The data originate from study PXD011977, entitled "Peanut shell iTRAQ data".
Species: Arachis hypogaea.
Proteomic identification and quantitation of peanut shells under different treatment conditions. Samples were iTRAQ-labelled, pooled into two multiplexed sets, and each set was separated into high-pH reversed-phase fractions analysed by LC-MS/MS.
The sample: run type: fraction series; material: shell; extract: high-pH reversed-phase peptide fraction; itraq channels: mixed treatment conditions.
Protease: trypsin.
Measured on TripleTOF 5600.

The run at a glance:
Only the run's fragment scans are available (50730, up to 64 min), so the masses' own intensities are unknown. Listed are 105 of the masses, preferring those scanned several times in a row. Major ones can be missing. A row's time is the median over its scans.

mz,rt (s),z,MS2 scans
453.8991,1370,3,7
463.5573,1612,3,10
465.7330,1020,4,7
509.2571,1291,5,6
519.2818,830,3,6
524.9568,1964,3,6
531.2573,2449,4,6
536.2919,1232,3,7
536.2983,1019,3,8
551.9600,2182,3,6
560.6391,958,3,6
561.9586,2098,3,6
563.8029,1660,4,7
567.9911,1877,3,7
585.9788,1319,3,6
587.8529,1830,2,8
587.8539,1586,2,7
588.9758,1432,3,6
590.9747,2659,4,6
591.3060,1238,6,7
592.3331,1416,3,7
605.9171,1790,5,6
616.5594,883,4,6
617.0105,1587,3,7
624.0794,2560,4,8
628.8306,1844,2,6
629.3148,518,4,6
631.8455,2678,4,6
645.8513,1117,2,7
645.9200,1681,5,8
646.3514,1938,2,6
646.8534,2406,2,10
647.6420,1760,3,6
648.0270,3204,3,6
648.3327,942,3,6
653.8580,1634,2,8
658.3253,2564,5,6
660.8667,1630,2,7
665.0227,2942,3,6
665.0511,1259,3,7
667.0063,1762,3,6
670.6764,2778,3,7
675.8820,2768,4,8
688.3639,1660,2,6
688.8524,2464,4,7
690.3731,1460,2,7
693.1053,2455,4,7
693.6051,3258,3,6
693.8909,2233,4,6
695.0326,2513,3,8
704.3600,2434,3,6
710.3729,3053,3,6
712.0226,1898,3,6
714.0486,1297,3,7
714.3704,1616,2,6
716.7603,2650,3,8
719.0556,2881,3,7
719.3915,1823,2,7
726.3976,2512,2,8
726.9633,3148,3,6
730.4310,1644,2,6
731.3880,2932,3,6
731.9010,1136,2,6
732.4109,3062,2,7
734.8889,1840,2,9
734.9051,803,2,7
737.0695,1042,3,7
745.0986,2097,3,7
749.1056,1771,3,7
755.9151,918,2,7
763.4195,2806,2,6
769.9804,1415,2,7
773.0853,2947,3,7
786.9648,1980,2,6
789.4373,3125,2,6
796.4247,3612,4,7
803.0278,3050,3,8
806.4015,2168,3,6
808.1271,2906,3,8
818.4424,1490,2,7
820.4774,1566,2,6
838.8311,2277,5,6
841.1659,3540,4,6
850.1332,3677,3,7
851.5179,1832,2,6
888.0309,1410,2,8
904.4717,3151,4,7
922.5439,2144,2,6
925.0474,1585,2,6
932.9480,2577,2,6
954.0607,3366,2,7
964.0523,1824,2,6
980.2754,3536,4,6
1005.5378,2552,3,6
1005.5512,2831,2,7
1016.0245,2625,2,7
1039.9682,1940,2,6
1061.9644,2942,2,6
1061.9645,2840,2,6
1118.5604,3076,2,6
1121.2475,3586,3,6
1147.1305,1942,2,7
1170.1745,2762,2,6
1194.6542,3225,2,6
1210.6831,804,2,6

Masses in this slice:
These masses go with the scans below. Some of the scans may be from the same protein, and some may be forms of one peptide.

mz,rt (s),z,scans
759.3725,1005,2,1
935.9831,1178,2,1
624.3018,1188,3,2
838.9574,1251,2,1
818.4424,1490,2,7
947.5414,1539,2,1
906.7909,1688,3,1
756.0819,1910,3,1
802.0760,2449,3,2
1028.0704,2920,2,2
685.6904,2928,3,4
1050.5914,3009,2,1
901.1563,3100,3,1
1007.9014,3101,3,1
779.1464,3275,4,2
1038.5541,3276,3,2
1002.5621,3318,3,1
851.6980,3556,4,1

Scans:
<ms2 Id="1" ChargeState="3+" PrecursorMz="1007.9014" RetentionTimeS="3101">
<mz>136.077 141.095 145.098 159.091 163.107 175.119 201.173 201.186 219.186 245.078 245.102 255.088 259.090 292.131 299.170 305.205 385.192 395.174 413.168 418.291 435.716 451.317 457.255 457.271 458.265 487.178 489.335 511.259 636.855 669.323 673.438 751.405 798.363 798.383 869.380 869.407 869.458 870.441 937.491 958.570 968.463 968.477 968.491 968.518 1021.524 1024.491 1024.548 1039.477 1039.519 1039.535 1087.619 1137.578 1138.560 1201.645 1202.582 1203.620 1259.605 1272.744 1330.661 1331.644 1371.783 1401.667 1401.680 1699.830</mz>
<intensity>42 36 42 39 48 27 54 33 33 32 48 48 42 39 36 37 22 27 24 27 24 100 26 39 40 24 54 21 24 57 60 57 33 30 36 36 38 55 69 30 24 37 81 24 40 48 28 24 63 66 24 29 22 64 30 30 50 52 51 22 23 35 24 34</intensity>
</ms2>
Matches:
1. (itraq8)-LALALGDENAVPM(ox)PIAAAANEAFK(itraq8) (probable, 90%)
Peaks accounted for: 418.291 [b(1)], 451.317 [y(1)], 489.335 [b(2)], 673.438 [b(4)], 958.570 [b(7)], 1087.619 [b(8)], 1201.645 [b(9)], 1371.783 [b(11)]

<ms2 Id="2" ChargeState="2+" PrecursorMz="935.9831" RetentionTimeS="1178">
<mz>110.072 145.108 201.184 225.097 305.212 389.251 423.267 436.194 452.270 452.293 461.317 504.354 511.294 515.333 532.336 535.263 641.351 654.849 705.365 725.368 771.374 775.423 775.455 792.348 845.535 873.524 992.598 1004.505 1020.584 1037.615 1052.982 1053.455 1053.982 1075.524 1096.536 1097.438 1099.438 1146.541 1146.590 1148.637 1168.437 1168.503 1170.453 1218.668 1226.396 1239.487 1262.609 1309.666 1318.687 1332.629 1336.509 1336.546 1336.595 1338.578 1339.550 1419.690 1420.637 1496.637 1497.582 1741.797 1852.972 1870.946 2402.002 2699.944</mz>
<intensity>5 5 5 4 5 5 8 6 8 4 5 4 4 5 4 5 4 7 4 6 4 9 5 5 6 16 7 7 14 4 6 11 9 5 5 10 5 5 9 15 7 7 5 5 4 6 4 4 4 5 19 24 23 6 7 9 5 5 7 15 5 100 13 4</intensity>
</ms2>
Matches:
1. (itraq8)-FSADAAGGDASVELTR (probable, 90%)
Peaks accounted for: 305.212 [tag ion], 389.251 [y(3)], 725.368 [b(4)], 775.423 [y(7)], 1004.505 [y(10)], 1075.524 [y(11)], 1096.536 [b(9)], 1146.590 [y(12)], 1332.629 [y(14)], 1419.690 [y(15)], 1870.946 [precursor]

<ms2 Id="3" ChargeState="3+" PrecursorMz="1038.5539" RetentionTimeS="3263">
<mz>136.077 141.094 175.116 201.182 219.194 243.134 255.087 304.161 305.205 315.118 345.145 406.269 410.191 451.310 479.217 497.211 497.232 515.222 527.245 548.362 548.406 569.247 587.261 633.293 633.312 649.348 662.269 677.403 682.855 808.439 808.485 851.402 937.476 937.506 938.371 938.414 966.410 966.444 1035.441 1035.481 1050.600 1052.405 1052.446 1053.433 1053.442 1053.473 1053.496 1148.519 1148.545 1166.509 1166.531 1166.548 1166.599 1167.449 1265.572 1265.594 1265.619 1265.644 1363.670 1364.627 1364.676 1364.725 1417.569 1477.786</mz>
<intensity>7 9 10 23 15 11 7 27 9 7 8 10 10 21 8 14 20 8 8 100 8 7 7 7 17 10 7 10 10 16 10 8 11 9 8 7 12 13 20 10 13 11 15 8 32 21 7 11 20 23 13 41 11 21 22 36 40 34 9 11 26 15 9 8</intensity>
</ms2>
Matches:
1. (itraq8)-TQDSDDSLVVLESGEALLEMEPK(itraq8) (confident, 99%)
Peaks accounted for: 451.310 [y(1)], 548.362 [y(2)], 649.348 [b(3)], 677.403 [y(3)], 808.439 [y(4)], 851.402 [b(5)], 937.506 [y(5)], 966.444 [b(6)], 1035.441 [b(7)-H2O], 1050.600 [y(6)], 1053.473 [b(7)], 1148.545 [b(8)-H2O], 1166.548 [b(8)], 1265.619 [b(9)], 1364.676 [b(10)], 1477.786 [b(11)]

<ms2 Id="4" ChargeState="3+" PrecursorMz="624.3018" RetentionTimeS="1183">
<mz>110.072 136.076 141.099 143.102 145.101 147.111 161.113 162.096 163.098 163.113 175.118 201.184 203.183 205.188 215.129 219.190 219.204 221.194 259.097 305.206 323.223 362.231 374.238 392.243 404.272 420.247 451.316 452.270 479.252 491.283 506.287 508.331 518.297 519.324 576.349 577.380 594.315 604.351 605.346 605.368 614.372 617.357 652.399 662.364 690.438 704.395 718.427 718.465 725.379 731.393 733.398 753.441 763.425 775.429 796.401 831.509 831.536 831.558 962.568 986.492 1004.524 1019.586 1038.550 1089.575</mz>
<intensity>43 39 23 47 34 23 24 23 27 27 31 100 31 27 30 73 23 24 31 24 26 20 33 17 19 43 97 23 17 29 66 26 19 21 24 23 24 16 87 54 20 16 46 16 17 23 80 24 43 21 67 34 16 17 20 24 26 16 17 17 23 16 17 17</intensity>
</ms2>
Matches:
1. (itraq8)-FSADAAGGDASVELTR (probable, 90%)
Peaks accounted for: 175.118 [y(1)], 518.297 [y(4)], 617.357 [y(5)], 704.395 [y(6)], 725.379 [b(4)], 775.429 [y(7)], 796.401 [b(5)], 986.492 [y(10)-H2O]

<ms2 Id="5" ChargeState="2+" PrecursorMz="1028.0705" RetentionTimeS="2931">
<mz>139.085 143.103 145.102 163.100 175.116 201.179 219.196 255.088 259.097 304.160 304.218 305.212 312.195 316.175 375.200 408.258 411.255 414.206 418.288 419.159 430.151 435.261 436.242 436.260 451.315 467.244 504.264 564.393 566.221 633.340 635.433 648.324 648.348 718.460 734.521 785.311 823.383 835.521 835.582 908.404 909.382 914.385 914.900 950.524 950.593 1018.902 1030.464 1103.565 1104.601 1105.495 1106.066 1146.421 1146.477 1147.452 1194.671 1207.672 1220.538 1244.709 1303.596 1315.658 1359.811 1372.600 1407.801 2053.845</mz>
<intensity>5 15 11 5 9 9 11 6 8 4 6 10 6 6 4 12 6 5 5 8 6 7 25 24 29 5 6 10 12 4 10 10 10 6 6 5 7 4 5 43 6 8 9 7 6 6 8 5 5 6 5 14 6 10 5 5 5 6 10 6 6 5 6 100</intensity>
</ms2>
Matches:
1. (itraq8)-MPDYFFDTVALK(itraq8) (confident, 99%)
Peaks accounted for: 305.212 [tag ion], 408.258 [a(1)], 436.260 [b(1)], 451.315 [y(1)], 564.393 [y(2)], 635.433 [y(3)], 648.324 [b(3)], 734.521 [y(4)], 785.311 [internal PDYFFD], 950.593 [y(6)], 1220.538 [b(7)], 1244.709 [y(8)], 1303.596 [b(8)-H2O], 1407.801 [y(9)]

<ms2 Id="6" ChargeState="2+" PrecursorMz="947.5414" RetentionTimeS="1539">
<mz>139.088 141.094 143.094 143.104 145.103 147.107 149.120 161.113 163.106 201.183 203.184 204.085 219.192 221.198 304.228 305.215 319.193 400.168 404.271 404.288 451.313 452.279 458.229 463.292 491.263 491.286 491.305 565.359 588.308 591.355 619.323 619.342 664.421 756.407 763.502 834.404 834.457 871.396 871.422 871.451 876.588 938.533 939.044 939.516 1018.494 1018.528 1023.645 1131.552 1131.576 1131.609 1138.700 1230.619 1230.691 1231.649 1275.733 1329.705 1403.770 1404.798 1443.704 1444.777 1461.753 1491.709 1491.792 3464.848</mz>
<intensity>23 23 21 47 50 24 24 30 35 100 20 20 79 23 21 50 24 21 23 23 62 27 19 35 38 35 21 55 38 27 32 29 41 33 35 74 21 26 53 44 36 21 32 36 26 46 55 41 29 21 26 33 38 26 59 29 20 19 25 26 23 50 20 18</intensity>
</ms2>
Matches:
1. (itraq8)-WQHDFLVVNK(itraq8) (confident, 99%)
Peaks accounted for: 451.313 [y(1)], 463.292 [a(1)], 491.286 [b(1)], 565.359 [y(2)], 591.355 [a(2)], 619.342 [b(2)], 664.421 [y(3)], 756.407 [b(3)], 763.502 [y(4)], 871.451 [b(4)], 876.588 [y(5)], 938.533 [precursor-H2O²⁺], 939.044 [precursor-NH3²⁺], 1018.494 [b(5)], 1023.645 [y(6)], 1131.576 [b(6)], 1138.700 [y(7)], 1275.733 [y(8)], 1329.705 [b(8)], 1403.770 [y(9)]

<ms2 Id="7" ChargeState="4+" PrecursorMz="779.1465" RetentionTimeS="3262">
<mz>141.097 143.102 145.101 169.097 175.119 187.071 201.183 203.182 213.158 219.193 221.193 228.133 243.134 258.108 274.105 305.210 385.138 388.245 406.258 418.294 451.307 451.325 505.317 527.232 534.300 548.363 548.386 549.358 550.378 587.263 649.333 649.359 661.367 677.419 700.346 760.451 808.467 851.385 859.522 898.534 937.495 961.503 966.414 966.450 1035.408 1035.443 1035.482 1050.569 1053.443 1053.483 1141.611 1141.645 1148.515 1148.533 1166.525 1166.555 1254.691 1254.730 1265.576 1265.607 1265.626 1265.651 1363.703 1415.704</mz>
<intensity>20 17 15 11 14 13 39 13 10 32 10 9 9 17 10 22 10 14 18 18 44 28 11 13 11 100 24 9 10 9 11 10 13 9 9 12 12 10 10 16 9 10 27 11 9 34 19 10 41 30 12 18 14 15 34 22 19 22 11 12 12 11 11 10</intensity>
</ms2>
Same neutral mass as scan 3, at another charge and at about the same time. Shared peaks include that scan's b(3), b(7), b(8), b(9), y(2), y(3) and y(5).
Matches:
1. (itraq8)-TQDSDDSLVVLESGEALLEMEPK(itraq8) (confident, 99%)
Peaks accounted for: 258.108 [internal GEA], 305.210 [tag ion], 406.258 [b(1)], 451.325 [y(1)], 548.363 [y(2)], 649.333 [b(3)], 677.419 [y(3)], 808.467 [y(4)], 937.495 [y(5)], 966.414 [b(6)], 1035.443 [b(7)-H2O], 1050.569 [y(6)], 1053.483 [b(7)], 1148.533 [b(8)-H2O], 1166.555 [b(8)], 1265.607 [b(9)]

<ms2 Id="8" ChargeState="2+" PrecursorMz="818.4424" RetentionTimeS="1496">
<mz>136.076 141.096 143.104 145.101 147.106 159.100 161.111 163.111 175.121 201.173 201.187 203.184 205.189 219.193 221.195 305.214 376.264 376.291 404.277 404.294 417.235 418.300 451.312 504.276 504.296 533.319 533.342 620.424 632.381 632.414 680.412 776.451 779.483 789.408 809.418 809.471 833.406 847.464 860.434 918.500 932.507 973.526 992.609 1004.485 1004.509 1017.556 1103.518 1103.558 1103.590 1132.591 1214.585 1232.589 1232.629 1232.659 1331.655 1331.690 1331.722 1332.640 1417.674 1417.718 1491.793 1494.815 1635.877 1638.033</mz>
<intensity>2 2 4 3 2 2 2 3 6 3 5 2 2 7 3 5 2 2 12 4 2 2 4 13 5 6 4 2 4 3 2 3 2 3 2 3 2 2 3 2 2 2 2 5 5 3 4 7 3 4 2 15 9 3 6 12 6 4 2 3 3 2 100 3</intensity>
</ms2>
Matches:
1. (itraq8)-VEVGSAAVDSLER (confident, 99%)
Peaks accounted for: 175.121 [y(1)], 305.214 [tag ion], 376.291 [a(1)], 404.277 [b(1)], 504.276 [y(4)], 533.319 [b(2)], 632.381 [b(3)], 776.451 [b(5)], 789.408 [y(7)], 860.434 [y(8)], 1004.509 [y(10)], 1103.558 [y(11)], 1214.585 [y(12)-H2O], 1232.629 [y(12)], 1635.877 [precursor]

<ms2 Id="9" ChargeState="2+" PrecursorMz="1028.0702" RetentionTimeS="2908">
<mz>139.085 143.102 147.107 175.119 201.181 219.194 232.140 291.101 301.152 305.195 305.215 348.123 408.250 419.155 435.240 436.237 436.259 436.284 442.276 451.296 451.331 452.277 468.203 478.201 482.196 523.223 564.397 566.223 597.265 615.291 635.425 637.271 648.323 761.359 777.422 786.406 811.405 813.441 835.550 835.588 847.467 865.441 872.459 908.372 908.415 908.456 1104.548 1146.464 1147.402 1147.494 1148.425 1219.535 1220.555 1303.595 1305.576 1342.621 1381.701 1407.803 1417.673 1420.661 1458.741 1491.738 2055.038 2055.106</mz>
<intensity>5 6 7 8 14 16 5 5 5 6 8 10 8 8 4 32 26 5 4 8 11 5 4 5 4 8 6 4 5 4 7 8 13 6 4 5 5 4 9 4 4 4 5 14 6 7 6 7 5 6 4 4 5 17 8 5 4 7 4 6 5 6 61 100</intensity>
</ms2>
Same precursor as scan 5 and at about the same time. The peaks in common include scan 5's b(1), b(3), b(7), y(2) and y(9).
Matches:
1. (itraq8)-MPDYFFDTVALK(itraq8) (confident, 99%)
Peaks accounted for: 436.259 [b(1)], 564.397 [y(2)], 648.323 [b(3)], 811.405 [b(4)], 835.550 [y(5)], 1220.555 [b(7)], 1303.595 [b(8)-H2O], 1407.803 [y(9)], 1420.661 [b(9)], 1491.738 [b(10)], 2055.106 [precursor]

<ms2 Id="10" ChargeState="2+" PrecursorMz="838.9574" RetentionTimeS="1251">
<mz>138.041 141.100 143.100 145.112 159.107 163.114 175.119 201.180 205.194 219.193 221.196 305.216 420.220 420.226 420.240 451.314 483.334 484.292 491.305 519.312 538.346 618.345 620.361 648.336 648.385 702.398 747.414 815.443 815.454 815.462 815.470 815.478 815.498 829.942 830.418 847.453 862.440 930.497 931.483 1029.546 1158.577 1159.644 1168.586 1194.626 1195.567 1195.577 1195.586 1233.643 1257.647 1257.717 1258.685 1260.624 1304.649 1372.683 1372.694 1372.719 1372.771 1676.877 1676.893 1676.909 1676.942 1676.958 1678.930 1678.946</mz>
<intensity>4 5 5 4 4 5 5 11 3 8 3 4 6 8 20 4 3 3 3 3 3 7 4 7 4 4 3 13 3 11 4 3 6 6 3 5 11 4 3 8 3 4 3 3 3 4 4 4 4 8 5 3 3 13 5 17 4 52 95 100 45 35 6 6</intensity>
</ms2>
Matches:
1. (itraq8)-DVEVDLSNQVVR (probable, 90%)
Peaks accounted for: 175.119 [y(1)], 420.240 [b(1)], 484.292 [y(4)-NH3], 491.305 [a(2)], 519.312 [b(2)], 620.361 [a(3)], 702.398 [y(6)], 747.414 [b(4)], 815.470 [y(7)], 829.942 [precursor-H2O²⁺], 862.440 [b(5)], 930.497 [y(8)], 1158.577 [b(8)-H2O], 1304.649 [b(9)], 1676.909 [precursor]

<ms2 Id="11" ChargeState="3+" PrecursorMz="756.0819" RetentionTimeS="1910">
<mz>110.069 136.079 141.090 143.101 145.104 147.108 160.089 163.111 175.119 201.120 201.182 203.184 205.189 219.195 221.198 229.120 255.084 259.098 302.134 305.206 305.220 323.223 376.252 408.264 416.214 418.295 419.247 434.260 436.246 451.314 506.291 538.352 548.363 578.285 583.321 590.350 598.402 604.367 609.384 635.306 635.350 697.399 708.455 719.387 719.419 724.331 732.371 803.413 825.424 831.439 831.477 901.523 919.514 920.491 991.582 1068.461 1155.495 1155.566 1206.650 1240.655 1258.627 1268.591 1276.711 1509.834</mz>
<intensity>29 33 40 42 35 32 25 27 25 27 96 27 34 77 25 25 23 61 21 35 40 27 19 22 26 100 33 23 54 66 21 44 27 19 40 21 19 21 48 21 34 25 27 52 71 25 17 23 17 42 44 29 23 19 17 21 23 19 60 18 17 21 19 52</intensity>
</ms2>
Matches:
1. (itraq8)-LWDLSNNQPSVVASK(itraq8) (confident, 99%)
Peaks accounted for: 418.295 [b(1)], 451.314 [y(1)], 538.352 [y(2)], 604.367 [b(2)], 609.384 [y(3)], 708.455 [y(4)], 719.387 [b(3)], 901.523 [b(5)-H2O], 919.514 [b(5)], 1258.627 [b(8)-NH3]

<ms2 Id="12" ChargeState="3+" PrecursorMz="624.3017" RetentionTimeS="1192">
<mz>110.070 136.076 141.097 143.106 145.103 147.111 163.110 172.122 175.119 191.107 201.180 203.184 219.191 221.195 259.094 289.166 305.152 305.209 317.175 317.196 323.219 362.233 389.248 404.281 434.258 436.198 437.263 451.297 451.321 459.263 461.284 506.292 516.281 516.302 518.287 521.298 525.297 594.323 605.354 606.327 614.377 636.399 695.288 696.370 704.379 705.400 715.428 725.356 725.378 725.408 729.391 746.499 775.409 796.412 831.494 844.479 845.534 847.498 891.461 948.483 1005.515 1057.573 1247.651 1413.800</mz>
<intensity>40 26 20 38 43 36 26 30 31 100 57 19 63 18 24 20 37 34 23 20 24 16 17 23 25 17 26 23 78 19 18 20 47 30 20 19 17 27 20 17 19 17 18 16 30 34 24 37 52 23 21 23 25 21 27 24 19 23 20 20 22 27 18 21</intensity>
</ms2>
The same precursor as scan 4 and at about the same time. The peaks in common include scan 4's b(4), b(5), y(1) and y(4).
Matches:
1. (itraq8)-FSADAAGGDASVELTR (probable, 90%)
Peaks accounted for: 175.119 [y(1)], 305.209 [tag ion], 389.248 [y(3)], 518.287 [y(4)], 521.298 [b(2)-H2O], 725.378 [b(4)], 796.412 [b(5)]

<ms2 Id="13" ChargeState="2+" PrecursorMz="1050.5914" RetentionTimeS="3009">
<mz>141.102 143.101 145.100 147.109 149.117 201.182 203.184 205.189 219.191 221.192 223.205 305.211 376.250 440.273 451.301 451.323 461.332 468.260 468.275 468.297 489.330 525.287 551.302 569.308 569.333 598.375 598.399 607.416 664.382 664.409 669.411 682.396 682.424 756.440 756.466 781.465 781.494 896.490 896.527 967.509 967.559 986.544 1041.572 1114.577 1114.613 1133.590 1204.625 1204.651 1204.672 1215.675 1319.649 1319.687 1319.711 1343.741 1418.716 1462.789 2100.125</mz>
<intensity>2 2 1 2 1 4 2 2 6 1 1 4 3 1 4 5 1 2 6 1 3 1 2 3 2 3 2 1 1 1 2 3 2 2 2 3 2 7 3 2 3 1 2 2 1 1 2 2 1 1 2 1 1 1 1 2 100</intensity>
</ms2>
Matches:
1. (itraq8)-YTIVDAFTESAFK(itraq8) (probable, 95%)
Peaks accounted for: 305.211 [tag ion], 440.273 [a(1)], 451.323 [y(1)], 468.275 [b(1)], 551.302 [b(2)-H2O], 569.333 [b(2)], 664.409 [b(3)-H2O], 669.411 [y(3)], 682.396 [b(3)], 756.466 [y(4)], 781.465 [b(4)], 896.490 [b(5)], 967.559 [b(6)], 986.544 [y(6)], 1041.572 [precursor-H2O²⁺], 1114.613 [b(7)], 1204.651 [y(8)], 1215.675 [b(8)], 1319.687 [y(9)]

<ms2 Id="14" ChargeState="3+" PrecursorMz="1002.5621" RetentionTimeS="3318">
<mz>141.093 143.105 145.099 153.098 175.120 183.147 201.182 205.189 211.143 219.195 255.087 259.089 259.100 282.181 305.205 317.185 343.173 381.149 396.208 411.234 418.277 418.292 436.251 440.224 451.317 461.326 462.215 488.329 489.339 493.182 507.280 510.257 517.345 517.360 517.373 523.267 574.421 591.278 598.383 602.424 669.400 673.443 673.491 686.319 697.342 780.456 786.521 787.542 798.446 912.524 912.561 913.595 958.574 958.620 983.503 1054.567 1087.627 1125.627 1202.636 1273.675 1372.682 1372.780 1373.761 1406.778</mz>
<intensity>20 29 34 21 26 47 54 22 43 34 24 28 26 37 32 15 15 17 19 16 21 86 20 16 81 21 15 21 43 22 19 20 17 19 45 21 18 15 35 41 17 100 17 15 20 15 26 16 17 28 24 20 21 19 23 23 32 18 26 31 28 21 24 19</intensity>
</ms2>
Relative to scan 1, this peptide measures about 16.02 Da lighter. The peaks in common include that scan's b(1), b(2), b(4), b(7), b(8) and y(1).
Matches:
1. (itraq8)-LALALGDENAVPMPIAAAANEAFK(itraq8) (confident, 99%)
Peaks accounted for: 282.181 [internal PIA], 418.292 [b(1)], 451.317 [y(1)], 489.339 [b(2)], 574.421 [a(3)], 598.383 [y(2)], 602.424 [b(3)], 673.443 [b(4)], 780.456 [y(4)-H2O], 912.524 [y(5)], 958.574 [b(7)], 1054.567 [y(7)], 1087.627 [b(8)], 1125.627 [y(8)], 1202.636 [y(21)²⁺], 1406.778 [y(11)]

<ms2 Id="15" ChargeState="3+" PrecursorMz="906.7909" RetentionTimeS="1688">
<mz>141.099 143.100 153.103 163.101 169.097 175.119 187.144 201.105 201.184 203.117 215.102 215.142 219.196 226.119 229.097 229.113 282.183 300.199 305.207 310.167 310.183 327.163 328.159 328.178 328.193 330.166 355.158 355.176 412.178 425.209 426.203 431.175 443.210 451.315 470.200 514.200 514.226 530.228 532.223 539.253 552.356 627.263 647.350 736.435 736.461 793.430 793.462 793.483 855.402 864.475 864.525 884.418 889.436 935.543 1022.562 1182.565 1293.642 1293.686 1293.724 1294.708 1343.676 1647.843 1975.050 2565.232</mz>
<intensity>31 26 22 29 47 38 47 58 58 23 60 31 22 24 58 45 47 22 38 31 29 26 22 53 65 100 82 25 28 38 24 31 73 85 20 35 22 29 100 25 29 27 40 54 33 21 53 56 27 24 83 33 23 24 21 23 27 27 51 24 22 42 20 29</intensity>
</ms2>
Matches:
1. (ac)-ATLDSDVPMVPAGEPSSSAAGPSTK(itraq8) (confident, 99%)
Peaks accounted for: 215.102 [b(2)], 226.119 [internal PAG], 328.193 [b(3)], 330.166 [internal TLD], 355.158 [internal PAGE], 425.209 [b(4)-H2O], 431.175 [internal LDSD], 443.210 [b(4)], 451.315 [y(1)], 552.356 [y(2)], 627.263 [b(6)-H2O], 647.350 [y(11)²⁺], 736.461 [y(4)], 793.462 [y(5)], 864.525 [y(6)], 935.543 [y(7)], 1022.562 [y(8)], 1293.686 [y(11)], 1647.843 [y(15)], 1975.050 [y(18)]

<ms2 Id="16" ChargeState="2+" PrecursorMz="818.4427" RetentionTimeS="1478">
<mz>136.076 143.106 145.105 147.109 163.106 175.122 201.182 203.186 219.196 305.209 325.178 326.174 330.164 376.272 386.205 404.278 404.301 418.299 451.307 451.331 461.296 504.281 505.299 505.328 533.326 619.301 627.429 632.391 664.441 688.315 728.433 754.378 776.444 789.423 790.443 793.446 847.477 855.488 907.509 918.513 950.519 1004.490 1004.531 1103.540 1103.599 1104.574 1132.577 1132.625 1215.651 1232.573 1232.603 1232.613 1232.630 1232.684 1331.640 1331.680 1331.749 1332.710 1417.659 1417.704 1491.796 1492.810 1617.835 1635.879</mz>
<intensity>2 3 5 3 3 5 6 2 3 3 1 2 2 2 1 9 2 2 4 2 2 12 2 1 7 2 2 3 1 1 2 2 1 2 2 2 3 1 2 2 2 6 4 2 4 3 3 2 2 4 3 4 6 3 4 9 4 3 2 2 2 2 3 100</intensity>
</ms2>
Same precursor as scan 8 and at about the same time. Recurring here: scan 8's b(2), b(3), b(5), y(1), y(4), y(7), y(10) and y(12).
Matches:
1. (itraq8)-VEVGSAAVDSLER (confident, 99%)
Peaks accounted for: 175.122 [y(1)], 330.164 [internal SLE], 386.205 [y(7)-H2O²⁺], 404.278 [b(1)], 504.281 [y(4)], 505.328 [a(2)], 533.326 [b(2)], 619.301 [y(5)], 632.391 [b(3)], 776.444 [b(5)], 789.423 [y(7)], 847.477 [b(6)], 918.513 [b(7)], 1004.490 [y(10)], 1132.625 [b(9)], 1232.613 [y(12)], 1332.710 [b(11)], 1635.879 [precursor]

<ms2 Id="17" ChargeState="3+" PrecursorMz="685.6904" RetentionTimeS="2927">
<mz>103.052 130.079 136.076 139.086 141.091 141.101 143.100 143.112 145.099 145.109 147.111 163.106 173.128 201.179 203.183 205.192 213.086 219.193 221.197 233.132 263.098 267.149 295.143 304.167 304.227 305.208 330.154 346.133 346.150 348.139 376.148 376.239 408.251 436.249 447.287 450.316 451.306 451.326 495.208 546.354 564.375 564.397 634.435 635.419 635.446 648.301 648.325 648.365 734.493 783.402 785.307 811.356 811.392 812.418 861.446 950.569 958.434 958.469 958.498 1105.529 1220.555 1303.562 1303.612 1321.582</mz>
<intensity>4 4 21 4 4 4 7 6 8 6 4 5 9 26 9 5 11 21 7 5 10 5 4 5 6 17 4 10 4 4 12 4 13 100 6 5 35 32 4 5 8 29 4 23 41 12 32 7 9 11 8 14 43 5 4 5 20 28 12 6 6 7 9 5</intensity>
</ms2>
Same neutral mass as scan 9, at another charge and at about the same time. Recurring here: that scan's b(1), b(3), b(4), b(7) and y(2).
Matches:
1. (itraq8)-MPDYFFDTVALK(itraq8) (confident, 99%)
Peaks accounted for: 136.076 [imm(Y)], 213.086 [internal PD], 267.149 [internal FF-CO], 295.143 [internal FF], 305.208 [tag ion], 376.148 [internal PDY], 408.251 [a(1)], 436.249 [b(1)], 451.326 [y(1)], 564.397 [y(2)], 635.446 [y(3)], 648.325 [b(3)], 734.493 [y(4)], 785.307 [internal PDYFFD], 811.392 [b(4)], 950.569 [y(6)], 958.469 [b(5)], 1105.529 [b(6)], 1220.555 [b(7)], 1303.612 [b(8)-H2O], 1321.582 [b(8)]

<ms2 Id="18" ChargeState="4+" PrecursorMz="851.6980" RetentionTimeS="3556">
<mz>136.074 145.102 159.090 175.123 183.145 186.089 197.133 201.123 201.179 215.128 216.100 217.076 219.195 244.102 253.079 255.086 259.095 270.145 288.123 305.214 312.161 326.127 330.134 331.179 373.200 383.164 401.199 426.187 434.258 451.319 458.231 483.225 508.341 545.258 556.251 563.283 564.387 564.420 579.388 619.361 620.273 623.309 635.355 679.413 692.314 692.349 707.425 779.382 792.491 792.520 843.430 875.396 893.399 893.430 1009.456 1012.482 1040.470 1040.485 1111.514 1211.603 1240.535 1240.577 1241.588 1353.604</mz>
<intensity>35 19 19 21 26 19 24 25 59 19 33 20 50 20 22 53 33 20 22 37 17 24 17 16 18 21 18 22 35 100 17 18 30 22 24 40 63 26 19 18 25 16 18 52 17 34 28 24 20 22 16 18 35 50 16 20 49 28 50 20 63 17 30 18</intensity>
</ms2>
Matches:
1. (itraq8)-EEESNFAEISSQISEALSGANIIDLK(itraq8) as its M+1 isotope (likely, 70%)
2. (itraq8)-EEESNFAEISSQISEALSGAN(deam)IIDLK(itraq8) (unlikely, 15%)
A deamidated peptide is hard to tell from a heavier isotope of the unmodified one.
Fragments explained for the leading candidate: 216.100 [internal SGA], 288.123 [internal SEA], 305.214 [tag ion], 434.258 [b(1)], 451.319 [y(1)], 458.231 [internal QISE], 692.349 [b(3)], 779.382 [b(4)], 792.520 [y(4)], 875.396 [b(5)-H2O], 893.430 [b(5)], 1040.485 [b(6)], 1111.514 [b(7)], 1240.577 [b(8)], 1241.588 [b(8) M+1]

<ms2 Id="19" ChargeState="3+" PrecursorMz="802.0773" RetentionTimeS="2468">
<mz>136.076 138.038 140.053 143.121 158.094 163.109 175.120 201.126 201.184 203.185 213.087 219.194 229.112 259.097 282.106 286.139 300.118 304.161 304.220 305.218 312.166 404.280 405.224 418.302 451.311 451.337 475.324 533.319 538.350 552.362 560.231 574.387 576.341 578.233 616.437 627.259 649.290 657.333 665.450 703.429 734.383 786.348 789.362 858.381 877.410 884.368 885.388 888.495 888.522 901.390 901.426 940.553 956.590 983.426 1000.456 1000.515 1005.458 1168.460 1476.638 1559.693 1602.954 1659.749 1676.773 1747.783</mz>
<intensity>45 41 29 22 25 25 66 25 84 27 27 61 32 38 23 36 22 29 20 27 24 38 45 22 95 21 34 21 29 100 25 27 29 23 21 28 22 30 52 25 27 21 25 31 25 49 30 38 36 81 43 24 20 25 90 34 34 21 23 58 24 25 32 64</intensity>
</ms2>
Matches:
1. (itraq8)-VAVEGQPDSIVQDIEN(deam)MVR (confident, 98%)
Peaks accounted for: 158.094 [y(1)-NH3], 175.120 [y(1)], 404.280 [b(1)], 405.224 [y(3)], 475.324 [b(2)], 574.387 [b(3)], 649.290 [y(5)], 703.429 [b(4)], 877.410 [y(7)], 888.522 [b(6)], 1005.458 [y(8)]

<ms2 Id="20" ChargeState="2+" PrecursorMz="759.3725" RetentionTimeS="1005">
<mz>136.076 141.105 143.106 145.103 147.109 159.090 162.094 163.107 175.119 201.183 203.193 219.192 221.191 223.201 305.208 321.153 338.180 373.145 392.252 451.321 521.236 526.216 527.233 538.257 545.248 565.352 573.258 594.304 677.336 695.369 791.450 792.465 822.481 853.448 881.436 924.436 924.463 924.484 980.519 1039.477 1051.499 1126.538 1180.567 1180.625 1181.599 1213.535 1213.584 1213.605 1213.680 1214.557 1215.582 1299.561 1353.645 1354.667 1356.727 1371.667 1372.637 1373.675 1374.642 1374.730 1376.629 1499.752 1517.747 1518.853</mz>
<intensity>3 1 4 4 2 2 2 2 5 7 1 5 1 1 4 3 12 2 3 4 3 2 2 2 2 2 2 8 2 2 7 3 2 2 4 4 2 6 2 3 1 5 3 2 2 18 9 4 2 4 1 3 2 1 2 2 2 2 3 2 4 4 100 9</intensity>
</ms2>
Matches:
1. (itraq8)-SSDTWVAEYR (confident, 99%)
Peaks accounted for: 136.076 [imm(Y)], 159.090 [imm(W)], 175.119 [y(1)], 321.153 [y(2)-NH3], 338.180 [y(2)], 392.252 [b(1)], 521.236 [y(4)-NH3], 538.257 [y(4)], 594.304 [b(3)], 677.336 [b(4)-H2O], 881.436 [b(5)], 924.463 [y(7)], 1039.477 [y(8)], 1126.538 [y(9)], 1180.567 [b(8)], 1517.747 [precursor]

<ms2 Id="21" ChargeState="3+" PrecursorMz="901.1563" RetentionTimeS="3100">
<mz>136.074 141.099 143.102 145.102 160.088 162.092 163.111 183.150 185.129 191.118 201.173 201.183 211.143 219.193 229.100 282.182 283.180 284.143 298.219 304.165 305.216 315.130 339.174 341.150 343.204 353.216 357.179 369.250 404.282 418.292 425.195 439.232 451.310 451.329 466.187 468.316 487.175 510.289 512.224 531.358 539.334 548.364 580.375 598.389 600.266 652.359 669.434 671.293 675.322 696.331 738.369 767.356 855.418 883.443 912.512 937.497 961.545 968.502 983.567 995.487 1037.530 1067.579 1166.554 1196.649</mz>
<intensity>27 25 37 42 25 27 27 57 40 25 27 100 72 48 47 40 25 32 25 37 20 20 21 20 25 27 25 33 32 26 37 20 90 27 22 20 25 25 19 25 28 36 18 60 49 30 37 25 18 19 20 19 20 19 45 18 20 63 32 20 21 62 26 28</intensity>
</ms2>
Matches:
1. LALALGDENAVPMPIAAAANEAFK(itraq8) (probable, 90%)
Peaks accounted for: 185.129 [b(2)], 282.182 [internal PIA], 305.216 [tag ion], 315.130 [internal ENA], 353.216 [internal PIAA], 357.179 [internal ALGD], 369.250 [b(4)], 580.375 [y(2)-H2O], 598.389 [y(2)], 669.434 [y(3)], 912.512 [y(5)], 968.502 [b(10)], 1067.579 [b(11)], 1196.649 [y(9)]

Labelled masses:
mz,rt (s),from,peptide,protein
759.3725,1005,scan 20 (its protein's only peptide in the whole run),(itraq8)-SSDTWVAEYR,Rieske domain-containing protein (A0A444X626) (rests on one peptide)
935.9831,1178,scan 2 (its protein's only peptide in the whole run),(itraq8)-FSADAAGGDASVELTR,Serine/threonine-protein phosphatase (A0A445A6G8) (rests on one peptide)
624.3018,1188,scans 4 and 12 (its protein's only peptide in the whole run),(itraq8)-FSADAAGGDASVELTR,Serine/threonine-protein phosphatase (A0A445A6G8) (rests on one peptide)
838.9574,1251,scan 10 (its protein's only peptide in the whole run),(itraq8)-DVEVDLSNQVVR,Superoxide dismutase copper chaperone (A0A445ER89) (rests on one peptide)
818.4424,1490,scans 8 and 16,(itraq8)-VEVGSAAVDSLER,a variant or close relative of Dynamin-type G domain-containing protein (A0A444Z8B7)
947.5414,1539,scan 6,(itraq8)-WQHDFLVVNK(itraq8),Puromycin-sensitive aminopeptidase (A0A445DU18)
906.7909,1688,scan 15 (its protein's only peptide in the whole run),(ac)-ATLDSDVPMVPAGEPSSSAAGPSTK(itraq8),Zinc finger RING-H2-type domain-containing protein (A0A445A5S4) (rests on one peptide)
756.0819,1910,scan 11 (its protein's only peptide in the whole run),(itraq8)-LWDLSNNQPSVVASK(itraq8),Uncharacterized protein (A0A445ACE1) (rests on one peptide)
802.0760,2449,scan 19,(itraq8)-VAVEGQPDSIVQDIEN(deam)MVR,Dynamin-type G domain-containing protein (A0A444Z8B7)
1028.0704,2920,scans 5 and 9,(itraq8)-MPDYFFDTVALK(itraq8),Puromycin-sensitive aminopeptidase (A0A445DU18)
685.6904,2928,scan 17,(itraq8)-MPDYFFDTVALK(itraq8),Puromycin-sensitive aminopeptidase (A0A445DU18)
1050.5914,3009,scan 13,(itraq8)-YTIVDAFTESAFK(itraq8),Isomerase (A0A445E614)
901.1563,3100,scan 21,LALALGDENAVPMPIAAAANEAFK(itraq8),Glyoxylate/succinic semialdehyde reductase (A0A445EID0)
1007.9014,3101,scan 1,(itraq8)-LALALGDENAVPM(ox)PIAAAANEAFK(itraq8),Glyoxylate/succinic semialdehyde reductase (A0A445EID0)
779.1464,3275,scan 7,(itraq8)-TQDSDDSLVVLESGEALLEMEPK(itraq8),Isomerase (A0A445E614)
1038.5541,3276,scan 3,(itraq8)-TQDSDDSLVVLESGEALLEMEPK(itraq8),Isomerase (A0A445E614)
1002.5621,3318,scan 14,(itraq8)-LALALGDENAVPMPIAAAANEAFK(itraq8),Glyoxylate/succinic semialdehyde reductase (A0A445EID0)
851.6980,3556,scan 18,(itraq8)-EEESNFAEISSQISEALSGANIIDLK(itraq8) as its M+1 isotope (uncertain),a variant or close relative of Isomerase (A0A445E614)

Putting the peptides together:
- Scans 3, 7, 13 and 18: 3 peptides of Isomerase (Ahy_A02g005207, A0A445E614) or of its close relatives.
- Scans 5, 6, 9 and 17: 2 peptides of Puromycin-sensitive aminopeptidase (Ahy_A03g012627, A0A445DU18). These scans cover residues 108-119 and 891-900 of its 1022 residues.
- Scans 8, 16 and 19: 2 peptides of Dynamin-type G domain-containing protein (Ahy_B05g078854, A0A444Z8B7) or of its close relatives.